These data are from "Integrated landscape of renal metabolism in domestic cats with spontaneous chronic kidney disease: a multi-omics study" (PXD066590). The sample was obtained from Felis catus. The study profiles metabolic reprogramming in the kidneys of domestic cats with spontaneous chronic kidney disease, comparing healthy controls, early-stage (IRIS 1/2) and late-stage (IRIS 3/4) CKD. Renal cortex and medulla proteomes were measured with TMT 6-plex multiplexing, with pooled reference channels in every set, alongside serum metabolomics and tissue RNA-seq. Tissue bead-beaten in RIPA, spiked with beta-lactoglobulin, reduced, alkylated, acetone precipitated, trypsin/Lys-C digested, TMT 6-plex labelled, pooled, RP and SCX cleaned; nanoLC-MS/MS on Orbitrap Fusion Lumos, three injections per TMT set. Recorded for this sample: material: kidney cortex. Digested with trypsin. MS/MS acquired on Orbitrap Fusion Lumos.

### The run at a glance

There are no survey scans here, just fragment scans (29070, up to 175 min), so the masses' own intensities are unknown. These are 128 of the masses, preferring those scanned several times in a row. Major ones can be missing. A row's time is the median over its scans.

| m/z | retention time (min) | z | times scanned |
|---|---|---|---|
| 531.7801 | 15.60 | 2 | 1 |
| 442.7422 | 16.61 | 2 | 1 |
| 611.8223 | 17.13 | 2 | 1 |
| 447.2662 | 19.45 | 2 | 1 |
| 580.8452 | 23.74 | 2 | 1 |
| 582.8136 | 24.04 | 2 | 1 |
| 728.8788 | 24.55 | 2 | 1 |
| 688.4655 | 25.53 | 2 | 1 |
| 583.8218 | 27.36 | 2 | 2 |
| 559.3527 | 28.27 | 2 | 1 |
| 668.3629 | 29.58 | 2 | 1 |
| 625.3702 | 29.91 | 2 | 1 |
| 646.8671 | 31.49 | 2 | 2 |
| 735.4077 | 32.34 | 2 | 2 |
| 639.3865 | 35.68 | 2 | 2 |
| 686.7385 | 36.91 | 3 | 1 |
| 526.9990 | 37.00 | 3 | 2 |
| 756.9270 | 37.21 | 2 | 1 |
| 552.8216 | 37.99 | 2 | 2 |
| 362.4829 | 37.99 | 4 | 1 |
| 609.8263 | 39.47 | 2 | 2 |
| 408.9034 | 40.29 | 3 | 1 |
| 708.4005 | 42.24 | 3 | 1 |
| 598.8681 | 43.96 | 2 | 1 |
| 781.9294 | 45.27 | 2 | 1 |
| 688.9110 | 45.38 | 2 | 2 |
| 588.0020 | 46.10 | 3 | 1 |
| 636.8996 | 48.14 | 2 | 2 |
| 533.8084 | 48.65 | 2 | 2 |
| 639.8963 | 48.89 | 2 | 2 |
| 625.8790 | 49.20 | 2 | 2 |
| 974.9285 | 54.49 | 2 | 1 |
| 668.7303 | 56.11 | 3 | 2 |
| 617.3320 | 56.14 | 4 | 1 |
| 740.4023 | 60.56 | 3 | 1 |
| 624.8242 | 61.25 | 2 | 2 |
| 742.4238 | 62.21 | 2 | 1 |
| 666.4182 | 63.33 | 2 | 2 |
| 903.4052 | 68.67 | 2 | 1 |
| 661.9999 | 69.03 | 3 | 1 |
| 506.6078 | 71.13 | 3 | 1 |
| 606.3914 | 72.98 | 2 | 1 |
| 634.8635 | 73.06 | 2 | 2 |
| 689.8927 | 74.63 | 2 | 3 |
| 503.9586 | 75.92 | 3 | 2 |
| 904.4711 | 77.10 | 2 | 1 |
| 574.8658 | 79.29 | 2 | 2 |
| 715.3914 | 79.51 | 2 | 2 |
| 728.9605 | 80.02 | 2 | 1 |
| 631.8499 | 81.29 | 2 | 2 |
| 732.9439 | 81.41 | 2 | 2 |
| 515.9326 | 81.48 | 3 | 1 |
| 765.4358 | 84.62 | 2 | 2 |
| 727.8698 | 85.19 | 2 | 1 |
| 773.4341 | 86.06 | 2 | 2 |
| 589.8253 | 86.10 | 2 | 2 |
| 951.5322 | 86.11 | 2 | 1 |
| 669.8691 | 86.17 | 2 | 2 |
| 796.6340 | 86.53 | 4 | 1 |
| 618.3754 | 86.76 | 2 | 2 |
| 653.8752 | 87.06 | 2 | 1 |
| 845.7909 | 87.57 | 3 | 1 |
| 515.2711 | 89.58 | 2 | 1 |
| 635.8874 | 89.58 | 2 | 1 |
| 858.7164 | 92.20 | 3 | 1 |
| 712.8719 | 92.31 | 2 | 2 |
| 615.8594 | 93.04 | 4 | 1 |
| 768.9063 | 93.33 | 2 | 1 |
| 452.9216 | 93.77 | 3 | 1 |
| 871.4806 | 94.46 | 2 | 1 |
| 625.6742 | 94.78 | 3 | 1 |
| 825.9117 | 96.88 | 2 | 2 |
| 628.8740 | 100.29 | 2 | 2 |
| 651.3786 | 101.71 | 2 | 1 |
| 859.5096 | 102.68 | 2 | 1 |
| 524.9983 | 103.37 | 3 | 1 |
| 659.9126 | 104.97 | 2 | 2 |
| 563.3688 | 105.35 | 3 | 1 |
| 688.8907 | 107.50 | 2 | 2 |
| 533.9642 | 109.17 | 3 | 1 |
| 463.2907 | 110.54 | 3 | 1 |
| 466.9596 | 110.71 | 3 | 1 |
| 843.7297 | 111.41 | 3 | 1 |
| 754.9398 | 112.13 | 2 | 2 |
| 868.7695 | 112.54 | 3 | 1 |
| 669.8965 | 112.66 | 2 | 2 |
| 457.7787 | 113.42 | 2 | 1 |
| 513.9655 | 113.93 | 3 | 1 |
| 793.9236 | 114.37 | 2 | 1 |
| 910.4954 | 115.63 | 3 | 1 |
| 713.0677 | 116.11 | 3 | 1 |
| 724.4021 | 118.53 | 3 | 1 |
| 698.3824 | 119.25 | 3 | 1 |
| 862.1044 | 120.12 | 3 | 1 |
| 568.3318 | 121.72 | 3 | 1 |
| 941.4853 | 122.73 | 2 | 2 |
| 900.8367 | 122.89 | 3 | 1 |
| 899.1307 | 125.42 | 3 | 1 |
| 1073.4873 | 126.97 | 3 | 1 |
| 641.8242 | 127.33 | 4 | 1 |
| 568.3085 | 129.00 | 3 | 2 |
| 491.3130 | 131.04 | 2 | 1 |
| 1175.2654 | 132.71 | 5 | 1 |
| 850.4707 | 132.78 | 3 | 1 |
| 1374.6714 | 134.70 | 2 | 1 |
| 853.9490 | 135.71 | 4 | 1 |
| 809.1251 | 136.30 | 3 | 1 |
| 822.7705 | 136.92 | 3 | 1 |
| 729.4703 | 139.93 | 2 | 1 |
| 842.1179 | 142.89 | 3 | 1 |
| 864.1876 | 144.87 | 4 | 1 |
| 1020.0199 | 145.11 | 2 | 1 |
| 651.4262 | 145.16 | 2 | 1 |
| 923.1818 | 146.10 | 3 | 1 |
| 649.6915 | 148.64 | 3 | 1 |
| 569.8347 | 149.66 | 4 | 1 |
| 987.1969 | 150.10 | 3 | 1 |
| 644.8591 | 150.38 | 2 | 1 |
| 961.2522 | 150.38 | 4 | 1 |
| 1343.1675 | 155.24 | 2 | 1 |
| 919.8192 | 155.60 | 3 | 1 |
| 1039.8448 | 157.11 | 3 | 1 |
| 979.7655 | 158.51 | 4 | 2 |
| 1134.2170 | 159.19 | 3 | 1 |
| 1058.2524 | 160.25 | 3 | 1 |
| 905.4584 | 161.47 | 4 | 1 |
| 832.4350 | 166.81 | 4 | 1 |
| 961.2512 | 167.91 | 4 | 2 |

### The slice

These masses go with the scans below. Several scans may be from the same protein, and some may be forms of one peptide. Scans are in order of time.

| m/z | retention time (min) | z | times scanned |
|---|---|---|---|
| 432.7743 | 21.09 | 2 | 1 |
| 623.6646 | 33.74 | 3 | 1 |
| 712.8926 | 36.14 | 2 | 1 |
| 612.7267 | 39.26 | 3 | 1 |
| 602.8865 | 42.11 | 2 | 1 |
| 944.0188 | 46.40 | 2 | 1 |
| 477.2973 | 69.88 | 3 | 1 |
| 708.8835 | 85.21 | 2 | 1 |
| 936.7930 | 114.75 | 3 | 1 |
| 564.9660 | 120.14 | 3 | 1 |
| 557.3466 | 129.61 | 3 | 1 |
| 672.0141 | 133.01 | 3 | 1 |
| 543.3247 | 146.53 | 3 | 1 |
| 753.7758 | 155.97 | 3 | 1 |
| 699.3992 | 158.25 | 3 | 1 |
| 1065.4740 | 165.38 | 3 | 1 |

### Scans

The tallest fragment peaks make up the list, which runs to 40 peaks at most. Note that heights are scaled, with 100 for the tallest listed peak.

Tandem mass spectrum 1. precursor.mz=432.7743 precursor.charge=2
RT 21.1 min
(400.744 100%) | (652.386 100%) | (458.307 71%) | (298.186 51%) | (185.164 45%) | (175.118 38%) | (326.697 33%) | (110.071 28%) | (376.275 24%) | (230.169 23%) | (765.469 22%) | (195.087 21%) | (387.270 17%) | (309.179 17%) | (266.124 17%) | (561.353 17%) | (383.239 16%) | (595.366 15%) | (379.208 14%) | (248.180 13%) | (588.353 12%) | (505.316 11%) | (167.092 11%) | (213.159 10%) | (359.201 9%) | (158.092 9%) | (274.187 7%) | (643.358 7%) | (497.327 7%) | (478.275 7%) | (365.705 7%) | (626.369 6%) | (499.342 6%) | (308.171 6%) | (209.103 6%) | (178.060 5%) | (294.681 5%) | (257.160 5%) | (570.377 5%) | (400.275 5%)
Best candidate: unknown

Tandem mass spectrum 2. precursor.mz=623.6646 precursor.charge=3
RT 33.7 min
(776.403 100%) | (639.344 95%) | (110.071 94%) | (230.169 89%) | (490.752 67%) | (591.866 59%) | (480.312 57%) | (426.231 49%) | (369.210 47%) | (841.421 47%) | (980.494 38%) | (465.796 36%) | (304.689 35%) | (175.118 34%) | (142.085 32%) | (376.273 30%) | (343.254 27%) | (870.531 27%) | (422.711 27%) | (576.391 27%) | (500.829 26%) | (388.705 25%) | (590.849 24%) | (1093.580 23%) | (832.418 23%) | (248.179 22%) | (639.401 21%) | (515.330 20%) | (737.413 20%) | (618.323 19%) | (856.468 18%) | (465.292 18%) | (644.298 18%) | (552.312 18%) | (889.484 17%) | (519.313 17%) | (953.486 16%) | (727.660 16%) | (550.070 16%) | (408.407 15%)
Best candidate: (+229.16)-IHQENELHSYLTR [0.99]
Source protein: E3 ubiquitin-protein ligase CHIP (STUB1, A0ABI7WL20)
Peak annotations: 776.403 -> y6; 639.344 -> y5; 110.071 -> immonium H; 230.169 -> whole tag; 490.752 -> b6 2+; 480.312 -> b2; 426.231 -> b5 2+; 369.210 -> b4 2+; 980.494 -> b6; 304.689 -> b3 2+; 175.118 -> y1; 343.254 -> b1; 388.705 -> y6 2+; 1093.580 -> b7; 737.413 -> b4; 552.312 -> y4; 889.484 -> y7

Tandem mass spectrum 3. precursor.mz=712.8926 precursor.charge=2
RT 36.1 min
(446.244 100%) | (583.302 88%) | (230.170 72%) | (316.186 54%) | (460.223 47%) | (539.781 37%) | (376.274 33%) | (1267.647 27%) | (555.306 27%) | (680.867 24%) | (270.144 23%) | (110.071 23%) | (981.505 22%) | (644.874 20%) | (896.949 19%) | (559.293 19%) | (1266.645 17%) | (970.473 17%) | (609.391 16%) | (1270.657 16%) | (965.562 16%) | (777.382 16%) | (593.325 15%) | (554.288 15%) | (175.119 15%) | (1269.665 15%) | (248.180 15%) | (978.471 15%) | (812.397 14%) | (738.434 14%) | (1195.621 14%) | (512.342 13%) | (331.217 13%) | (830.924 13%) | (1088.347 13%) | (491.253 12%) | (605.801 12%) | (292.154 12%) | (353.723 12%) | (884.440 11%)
Best candidate: (+229.16)-DDVQGYAAK(+229.16) [0.90]
Source protein: AP-2 complex subunit alpha (AP2A2, A0ABI7W592)
Peak annotations: 230.170 -> whole tag; 460.223 -> b2; 376.274 -> y1; 559.293 -> b3; 965.562 -> y7; 978.471 -> b7; 738.434 -> y5

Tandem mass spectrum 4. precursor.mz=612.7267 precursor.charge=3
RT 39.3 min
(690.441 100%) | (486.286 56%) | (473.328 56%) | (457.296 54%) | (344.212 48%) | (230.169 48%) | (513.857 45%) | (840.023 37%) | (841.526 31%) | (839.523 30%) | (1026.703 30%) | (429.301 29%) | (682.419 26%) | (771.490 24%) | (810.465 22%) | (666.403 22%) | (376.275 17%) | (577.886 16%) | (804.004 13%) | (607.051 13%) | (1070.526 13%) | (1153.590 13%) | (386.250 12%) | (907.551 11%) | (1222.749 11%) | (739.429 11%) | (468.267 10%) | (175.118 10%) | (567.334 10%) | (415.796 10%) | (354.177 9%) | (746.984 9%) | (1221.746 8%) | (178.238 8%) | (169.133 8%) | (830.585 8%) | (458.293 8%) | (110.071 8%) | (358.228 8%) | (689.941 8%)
Best candidate: (+229.16)-NIPQGAPVK(+229.16)PK(+229.16) [0.99]
Source protein: proton-translocating NAD(P)(+) transhydrogenase (NNT, A0ABI7ZK95)
Peak annotations: 690.441 -> y9 2+; 473.328 -> y2; 457.296 -> b2; 344.212 -> b1; 230.169 -> whole tag; 513.857 -> y5 2+; 1026.703 -> y5; 429.301 -> a2; 810.465 -> b6; 376.275 -> y1; 577.886 -> y7 2+; 607.051 -> parent-NH3 3+; 739.429 -> b5; 415.796 -> y3 2+; 354.177 -> internal PQGA; 746.984 -> y10 2+; 830.585 -> y3

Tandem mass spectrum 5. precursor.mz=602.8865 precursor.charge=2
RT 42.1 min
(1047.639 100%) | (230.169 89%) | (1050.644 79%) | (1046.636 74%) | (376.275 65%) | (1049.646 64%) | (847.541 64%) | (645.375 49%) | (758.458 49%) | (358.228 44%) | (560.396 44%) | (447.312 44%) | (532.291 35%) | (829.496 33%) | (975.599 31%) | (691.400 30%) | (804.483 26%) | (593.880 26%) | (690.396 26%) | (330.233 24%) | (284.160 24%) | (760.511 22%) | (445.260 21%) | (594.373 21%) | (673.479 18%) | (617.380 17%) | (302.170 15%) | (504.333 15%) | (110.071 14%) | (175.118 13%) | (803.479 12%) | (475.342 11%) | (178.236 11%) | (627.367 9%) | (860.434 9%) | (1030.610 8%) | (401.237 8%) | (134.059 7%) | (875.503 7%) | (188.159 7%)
Best candidate: (+229.16)-QSSILAK(+229.16) [0.99]
Source protein: AP-2 complex subunit alpha (AP2A2, A0ABI7W592)
Peak annotations: 230.169 -> whole tag; 376.275 -> y1; 847.541 -> y6; 645.375 -> b4; 758.458 -> b5; 358.228 -> b1; 560.396 -> y3; 447.312 -> y2; 532.291 -> b3; 829.496 -> b6; 593.880 -> parent-H2O 2+; 330.233 -> a1; 760.511 -> y5; 445.260 -> b2; 594.373 -> parent-NH3 2+; 673.479 -> y4; 617.380 -> a4; 627.367 -> b4-H2O; 401.237 -> internal SSIL

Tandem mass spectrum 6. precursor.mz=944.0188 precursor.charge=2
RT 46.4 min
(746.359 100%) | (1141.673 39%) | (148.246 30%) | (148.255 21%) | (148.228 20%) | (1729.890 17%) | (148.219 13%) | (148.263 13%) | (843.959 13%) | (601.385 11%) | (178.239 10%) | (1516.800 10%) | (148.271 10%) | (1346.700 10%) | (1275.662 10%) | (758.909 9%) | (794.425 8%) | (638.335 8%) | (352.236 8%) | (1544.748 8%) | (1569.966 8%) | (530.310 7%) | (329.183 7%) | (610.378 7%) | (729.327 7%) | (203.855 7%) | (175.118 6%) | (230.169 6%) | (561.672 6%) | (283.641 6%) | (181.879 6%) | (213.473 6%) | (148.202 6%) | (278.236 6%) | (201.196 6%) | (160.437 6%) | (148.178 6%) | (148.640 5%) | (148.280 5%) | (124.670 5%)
Best candidate: unknown

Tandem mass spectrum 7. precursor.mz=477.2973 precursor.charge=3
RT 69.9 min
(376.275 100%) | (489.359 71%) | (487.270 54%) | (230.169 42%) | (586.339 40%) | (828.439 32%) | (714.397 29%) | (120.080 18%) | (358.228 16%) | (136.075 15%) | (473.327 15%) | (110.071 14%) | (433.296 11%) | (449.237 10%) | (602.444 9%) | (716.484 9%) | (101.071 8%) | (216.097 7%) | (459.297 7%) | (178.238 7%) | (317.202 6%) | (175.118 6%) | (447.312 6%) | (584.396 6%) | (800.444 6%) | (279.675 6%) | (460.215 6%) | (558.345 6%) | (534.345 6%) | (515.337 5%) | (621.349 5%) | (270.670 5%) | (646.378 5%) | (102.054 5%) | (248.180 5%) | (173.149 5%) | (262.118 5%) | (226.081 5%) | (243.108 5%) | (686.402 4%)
Best candidate: (+229.16)-QEVQNLIK(+229.16) [0.99]
Source protein: Amidohydrolase-related domain-containing protein (DPYSL3, A0ABI7Z0G8)
Peak annotations: 376.275 -> y1; 489.359 -> y2; 487.270 -> b2; 230.169 -> whole tag; 586.339 -> b3; 828.439 -> b5; 714.397 -> b4; 358.228 -> b1; 602.444 -> y3; 716.484 -> y4; 101.071 -> immonium Q; 800.444 -> a5; 558.345 -> a3; 102.054 -> immonium E; 243.108 -> internal QN; 686.402 -> a4

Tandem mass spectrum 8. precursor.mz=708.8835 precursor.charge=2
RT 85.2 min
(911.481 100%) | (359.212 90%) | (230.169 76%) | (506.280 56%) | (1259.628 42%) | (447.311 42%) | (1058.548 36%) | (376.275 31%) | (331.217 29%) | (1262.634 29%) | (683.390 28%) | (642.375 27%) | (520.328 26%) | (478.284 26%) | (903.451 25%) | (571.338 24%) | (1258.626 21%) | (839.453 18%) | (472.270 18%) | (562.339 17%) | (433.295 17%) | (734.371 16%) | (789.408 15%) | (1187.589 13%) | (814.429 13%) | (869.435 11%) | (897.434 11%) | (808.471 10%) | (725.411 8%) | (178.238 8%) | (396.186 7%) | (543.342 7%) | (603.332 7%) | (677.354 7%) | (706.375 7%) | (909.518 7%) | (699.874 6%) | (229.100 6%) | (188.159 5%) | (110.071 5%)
Best candidate: (+229.16)-EFPMYSGK(+229.16) [0.99]
Source protein: All-trans-retinol 13,14-reductase (RETSAT, A0ABI7W0M5)
Peak annotations: 911.481 -> y6; 359.212 -> b1; 230.169 -> whole tag; 506.280 -> b2; 1058.548 -> y7; 376.275 -> y1; 331.217 -> a1; 683.390 -> y4; 520.328 -> y3; 478.284 -> a2; 433.295 -> y2; 734.371 -> b4; 814.429 -> y5; 869.435 -> a5; 897.434 -> b5; 603.332 -> b3; 706.375 -> a4; 699.874 -> parent-H2O 2+; 229.100 -> internal PM

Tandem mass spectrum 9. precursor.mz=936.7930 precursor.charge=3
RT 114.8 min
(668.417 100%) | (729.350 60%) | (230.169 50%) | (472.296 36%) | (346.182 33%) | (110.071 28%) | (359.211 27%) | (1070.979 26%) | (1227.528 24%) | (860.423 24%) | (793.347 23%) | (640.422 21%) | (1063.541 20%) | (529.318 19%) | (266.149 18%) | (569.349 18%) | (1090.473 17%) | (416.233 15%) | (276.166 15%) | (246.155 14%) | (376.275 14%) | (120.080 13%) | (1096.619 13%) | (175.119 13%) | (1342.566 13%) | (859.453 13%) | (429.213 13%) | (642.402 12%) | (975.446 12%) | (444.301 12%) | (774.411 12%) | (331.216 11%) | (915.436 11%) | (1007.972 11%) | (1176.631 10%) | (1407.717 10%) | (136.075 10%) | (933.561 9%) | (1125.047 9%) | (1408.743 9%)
Best candidate: (+229.16)-ELPVPPAYLQEDHDDGLQTDGNR [0.99]
Source protein: BH3-interacting domain death agonist (BID, A0ABI7YX20)
Peak annotations: 668.417 -> b4; 230.169 -> whole tag; 472.296 -> b2; 346.182 -> y3; 110.071 -> immonium H; 359.211 -> b1; 1070.979 -> y19 2+; 1227.528 -> y11; 860.423 -> y8; 640.422 -> a4; 266.149 -> internal PPA; 569.349 -> b3; 1090.473 -> y10; 1096.619 -> b8; 175.119 -> y1; 1342.566 -> y12; 429.213 -> internal PPAY; 975.446 -> y9; 444.301 -> a2; 331.216 -> a1; 136.075 -> immonium Y; 933.561 -> b7
Probable co-eluting peptide: (+229.16)-GELLGC(+57.02)FGLTEPNHGSDPGSM(+15.99)ETR (3+, m/z 936.10): 276.166 -> y2; 416.233 -> b2; 529.318 -> b3; 642.402 -> b4; 793.347 -> y7; 859.453 -> b6; 1063.541 -> b8; 1176.631 -> b9

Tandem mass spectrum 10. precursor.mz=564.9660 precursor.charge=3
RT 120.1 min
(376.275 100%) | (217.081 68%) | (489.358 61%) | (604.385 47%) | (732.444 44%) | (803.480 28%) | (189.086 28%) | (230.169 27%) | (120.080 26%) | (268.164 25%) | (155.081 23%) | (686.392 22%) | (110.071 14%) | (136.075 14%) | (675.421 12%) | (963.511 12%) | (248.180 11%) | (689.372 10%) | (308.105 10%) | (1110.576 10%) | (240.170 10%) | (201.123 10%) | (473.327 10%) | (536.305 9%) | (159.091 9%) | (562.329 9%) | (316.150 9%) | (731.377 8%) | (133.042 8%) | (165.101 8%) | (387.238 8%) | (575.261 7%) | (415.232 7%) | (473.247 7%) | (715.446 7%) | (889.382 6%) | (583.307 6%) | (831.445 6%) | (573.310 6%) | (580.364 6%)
Best candidate: SEVPGIFC(+57.02)AGADLK(+229.16) [0.99]
Source protein: AU RNA binding methylglutaconyl-CoA hydratase (AUH, A0ABI7WX74)
Peak annotations: 376.275 -> y1; 217.081 -> b2; 489.358 -> y2; 604.385 -> y3; 732.444 -> y5; 803.480 -> y6; 189.086 -> a2; 230.169 -> whole tag; 120.080 -> immonium F; 268.164 -> internal PGI; 155.081 -> internal PG; 675.421 -> y4; 963.511 -> y7; 689.372 -> y11 2+; 308.105 -> internal FC(+57.02); 1110.576 -> y8; 316.150 -> b3; 133.042 -> immonium C(cam); 575.261 -> internal PGIFC(+57.02); 415.232 -> internal PGIF; 583.307 -> b6

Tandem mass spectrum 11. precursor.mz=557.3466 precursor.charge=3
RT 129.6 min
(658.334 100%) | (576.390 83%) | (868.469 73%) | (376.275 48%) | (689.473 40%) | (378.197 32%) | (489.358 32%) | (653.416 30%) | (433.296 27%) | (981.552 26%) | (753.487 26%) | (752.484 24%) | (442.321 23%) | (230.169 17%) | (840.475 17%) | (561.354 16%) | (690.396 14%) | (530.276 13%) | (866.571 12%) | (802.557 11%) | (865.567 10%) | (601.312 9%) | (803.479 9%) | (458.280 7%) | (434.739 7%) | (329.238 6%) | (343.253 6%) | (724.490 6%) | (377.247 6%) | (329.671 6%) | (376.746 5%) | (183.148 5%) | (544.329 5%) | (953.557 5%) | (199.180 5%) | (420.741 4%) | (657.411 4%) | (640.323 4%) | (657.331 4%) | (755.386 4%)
Best candidate: (+229.16)-GQDAGPLLISLK(+229.16) [0.99]
Source protein: Coronin (CORO1A, A0ABI7ZW80)
Peak annotations: 658.334 -> b5; 576.390 -> y3; 868.469 -> b7; 376.275 -> y1; 689.473 -> y4; 489.358 -> y2; 981.552 -> b8; 230.169 -> whole tag; 840.475 -> a7; 530.276 -> b3; 802.557 -> y5; 601.312 -> b4; 953.557 -> a8; 640.323 -> b5-H2O; 755.386 -> b6
Probable co-eluting peptide: (+229.16)-IVPNVLLEQGK(+229.16) (3+, m/z 556.69): 433.296 -> y2; 442.321 -> b2; 561.354 -> y3; 653.416 -> b4; 690.396 -> y4; 752.484 -> b5; 803.479 -> y5; 865.567 -> b6

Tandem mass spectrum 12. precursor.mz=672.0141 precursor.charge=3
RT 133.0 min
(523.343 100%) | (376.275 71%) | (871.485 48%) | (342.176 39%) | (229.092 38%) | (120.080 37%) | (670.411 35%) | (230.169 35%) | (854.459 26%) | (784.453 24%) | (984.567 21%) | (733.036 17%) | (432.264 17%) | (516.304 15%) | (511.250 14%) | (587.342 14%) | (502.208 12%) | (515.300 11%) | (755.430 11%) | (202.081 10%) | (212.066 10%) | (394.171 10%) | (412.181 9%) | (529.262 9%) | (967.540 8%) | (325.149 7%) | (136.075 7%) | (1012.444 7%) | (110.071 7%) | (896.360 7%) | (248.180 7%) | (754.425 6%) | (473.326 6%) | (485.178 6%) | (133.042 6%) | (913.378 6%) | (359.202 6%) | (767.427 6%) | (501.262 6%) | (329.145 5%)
Best candidate: NNLC(+57.02)PSGSTVISNFFK(+229.16) [0.99]
Source protein: Tetraspanin (CD81, A0ABI7W5T5)
Peak annotations: 523.343 -> y2; 376.275 -> y1; 871.485 -> y5; 342.176 -> b3; 229.092 -> b2; 120.080 -> immonium F; 670.411 -> y3; 230.169 -> whole tag; 854.459 -> y5-NH3; 784.453 -> y4; 984.567 -> y6; 502.208 -> b4; 202.081 -> internal SN; 212.066 -> b2-NH3; 529.262 -> internal PSGSTV; 967.540 -> y6-NH3; 325.149 -> b3-NH3; 1012.444 -> b10-H2O; 485.178 -> b4-NH3; 133.042 -> immonium C(cam); 913.378 -> b9-H2O; 767.427 -> y4-NH3; 329.145 -> internal PSGS

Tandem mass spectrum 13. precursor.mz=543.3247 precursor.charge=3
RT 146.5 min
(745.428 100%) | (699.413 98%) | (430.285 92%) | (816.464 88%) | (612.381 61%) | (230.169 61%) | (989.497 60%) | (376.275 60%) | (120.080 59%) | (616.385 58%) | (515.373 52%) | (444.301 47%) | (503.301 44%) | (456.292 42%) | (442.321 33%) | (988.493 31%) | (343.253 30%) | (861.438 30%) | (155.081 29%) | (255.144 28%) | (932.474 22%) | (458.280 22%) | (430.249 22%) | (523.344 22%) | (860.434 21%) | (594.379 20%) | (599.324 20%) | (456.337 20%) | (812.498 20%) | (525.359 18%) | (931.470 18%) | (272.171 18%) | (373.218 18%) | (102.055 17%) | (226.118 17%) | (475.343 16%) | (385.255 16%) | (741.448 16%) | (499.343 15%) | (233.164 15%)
Best candidate: (+229.16)-SSVLEALSGVALPR [0.99]
Source protein: Interferon-induced GTP-binding protein Mx1 (MX1, A0ABI7XYM1)
Peak annotations: 745.428 -> b5; 699.413 -> y7; 816.464 -> b6; 612.381 -> y6; 230.169 -> whole tag; 616.385 -> b4; 503.301 -> b3; 456.292 -> y4; 255.144 -> y2-NH3; 812.498 -> y8; 272.171 -> y2; 102.055 -> immonium E; 385.255 -> y3

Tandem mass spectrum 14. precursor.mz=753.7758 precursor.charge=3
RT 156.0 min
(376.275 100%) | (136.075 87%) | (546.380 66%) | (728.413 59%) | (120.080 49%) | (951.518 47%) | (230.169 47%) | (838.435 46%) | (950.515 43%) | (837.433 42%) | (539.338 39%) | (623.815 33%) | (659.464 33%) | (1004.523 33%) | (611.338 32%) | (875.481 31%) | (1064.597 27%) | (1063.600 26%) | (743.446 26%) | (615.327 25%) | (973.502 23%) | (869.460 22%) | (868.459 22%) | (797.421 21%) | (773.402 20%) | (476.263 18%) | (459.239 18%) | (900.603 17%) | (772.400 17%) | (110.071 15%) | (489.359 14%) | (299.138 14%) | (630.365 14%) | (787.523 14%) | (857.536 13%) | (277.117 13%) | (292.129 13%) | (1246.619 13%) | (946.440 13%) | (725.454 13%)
Best candidate: (+229.16)-NN(+0.98)GVLFENQLLQIGLK(+229.16) [0.85] / (+229.16)-N(+0.98)NGVLFENQLLQIGLK(+229.16) [0.15]
Same sequence; the site is what is uncertain.
Source protein: AP-2 complex subunit alpha (AP2A2, A0ABI7W592)
Peak annotations under the best match: 376.275 -> y1; 546.380 -> y3; 728.413 -> b5; 120.080 -> immonium F; 230.169 -> whole tag; 659.464 -> y4; 1004.523 -> b7; 875.481 -> b6; 615.327 -> b4; 459.239 -> b2; 900.603 -> y6; 489.359 -> y2; 787.523 -> y5; 1246.619 -> b9

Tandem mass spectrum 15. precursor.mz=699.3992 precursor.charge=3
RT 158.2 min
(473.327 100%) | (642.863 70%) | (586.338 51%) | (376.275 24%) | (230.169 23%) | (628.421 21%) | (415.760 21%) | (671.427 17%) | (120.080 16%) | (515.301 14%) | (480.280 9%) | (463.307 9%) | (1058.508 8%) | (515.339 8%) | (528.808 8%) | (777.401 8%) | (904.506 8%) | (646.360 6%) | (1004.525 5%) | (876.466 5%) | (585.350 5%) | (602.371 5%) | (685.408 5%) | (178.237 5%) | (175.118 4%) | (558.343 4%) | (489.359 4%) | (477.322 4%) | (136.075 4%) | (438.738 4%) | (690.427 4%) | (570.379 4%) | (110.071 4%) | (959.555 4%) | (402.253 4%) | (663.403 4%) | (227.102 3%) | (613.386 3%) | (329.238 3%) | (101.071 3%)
Best candidate: (+229.16)-TVTDMVQLAFANISK(+229.16) [0.98]
Source protein: Interferon-induced GTP-binding protein Mx1 (MX1, A0ABI7XYM1)
Peak annotations: 376.275 -> y1; 230.169 -> whole tag; 120.080 -> immonium F; 463.307 -> y2; 777.401 -> b5; 646.360 -> b4; 1004.525 -> b7; 876.466 -> b6; 690.427 -> y4; 101.071 -> immonium Q

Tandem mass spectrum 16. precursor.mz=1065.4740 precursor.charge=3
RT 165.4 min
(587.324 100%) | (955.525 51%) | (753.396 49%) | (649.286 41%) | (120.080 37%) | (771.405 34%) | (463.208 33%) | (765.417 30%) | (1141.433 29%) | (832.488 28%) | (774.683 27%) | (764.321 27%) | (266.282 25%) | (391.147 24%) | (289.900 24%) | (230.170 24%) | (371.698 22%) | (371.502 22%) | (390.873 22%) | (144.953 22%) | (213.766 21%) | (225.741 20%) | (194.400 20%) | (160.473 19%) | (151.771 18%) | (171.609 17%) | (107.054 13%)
Best candidate: (+229.16)-ELDPSIAVGFFC(+57.02)QTEEDFDDWC(+57.02)QR with an M+1 precursor [0.90]
Source protein: Cysteine protease (ATG4B, A0ABI7X2D3)
Peak annotations: 587.324 -> b3; 955.525 -> b7; 753.396 -> b5-H2O; 649.286 -> y4; 120.080 -> immonium F; 771.405 -> b5; 463.208 -> y3; 1141.433 -> y8; 764.321 -> y5; 230.170 -> whole tag

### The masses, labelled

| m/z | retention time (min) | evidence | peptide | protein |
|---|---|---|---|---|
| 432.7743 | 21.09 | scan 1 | not assigned | - |
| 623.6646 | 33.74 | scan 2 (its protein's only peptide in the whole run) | (+229.16)-IHQENELHSYLTR | STUB1 (rests on one peptide) |
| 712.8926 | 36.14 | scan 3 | (+229.16)-DDVQGYAAK(+229.16) | AP2A2 |
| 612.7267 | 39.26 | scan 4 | (+229.16)-NIPQGAPVK(+229.16)PK(+229.16) | NNT |
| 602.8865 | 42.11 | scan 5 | (+229.16)-QSSILAK(+229.16) | AP2A2 |
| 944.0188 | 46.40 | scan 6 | not assigned | - |
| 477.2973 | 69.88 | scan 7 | (+229.16)-QEVQNLIK(+229.16) | DPYSL3 |
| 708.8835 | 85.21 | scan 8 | (+229.16)-EFPMYSGK(+229.16) | RETSAT |
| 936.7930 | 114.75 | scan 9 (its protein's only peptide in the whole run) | (+229.16)-ELPVPPAYLQEDHDDGLQTDGNR | BID (rests on one peptide) |
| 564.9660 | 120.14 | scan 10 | SEVPGIFC(+57.02)AGADLK(+229.16) | AUH |
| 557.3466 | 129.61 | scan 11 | (+229.16)-GQDAGPLLISLK(+229.16) | CORO1A |
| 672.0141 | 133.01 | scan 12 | NNLC(+57.02)PSGSTVISNFFK(+229.16) | CD81 |
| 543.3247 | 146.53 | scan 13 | (+229.16)-SSVLEALSGVALPR | MX1 |
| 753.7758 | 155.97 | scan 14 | (+229.16)-NN(+0.98)GVLFENQLLQIGLK(+229.16) (site uncertain) | AP2A2 |
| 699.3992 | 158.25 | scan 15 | (+229.16)-TVTDMVQLAFANISK(+229.16) | MX1 |
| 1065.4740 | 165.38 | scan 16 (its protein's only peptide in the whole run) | (+229.16)-ELDPSIAVGFFC(+57.02)QTEEDFDDWC(+57.02)QR with an M+1 precursor | ATG4B (rests on one peptide) |

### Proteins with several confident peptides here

- Scans 3, 5 and 14: 3 peptides of AP-2 complex subunit alpha (AP2A2, A0ABI7W592). These scans cover residues 472-480, 608-614 and 709-724 of its 935 residues.
- Scans 13 and 15: 2 peptides of Interferon-induced GTP-binding protein Mx1 (MX1, A0ABI7XYM1). These scans cover residues 82-95 and 535-549 of its 726 residues.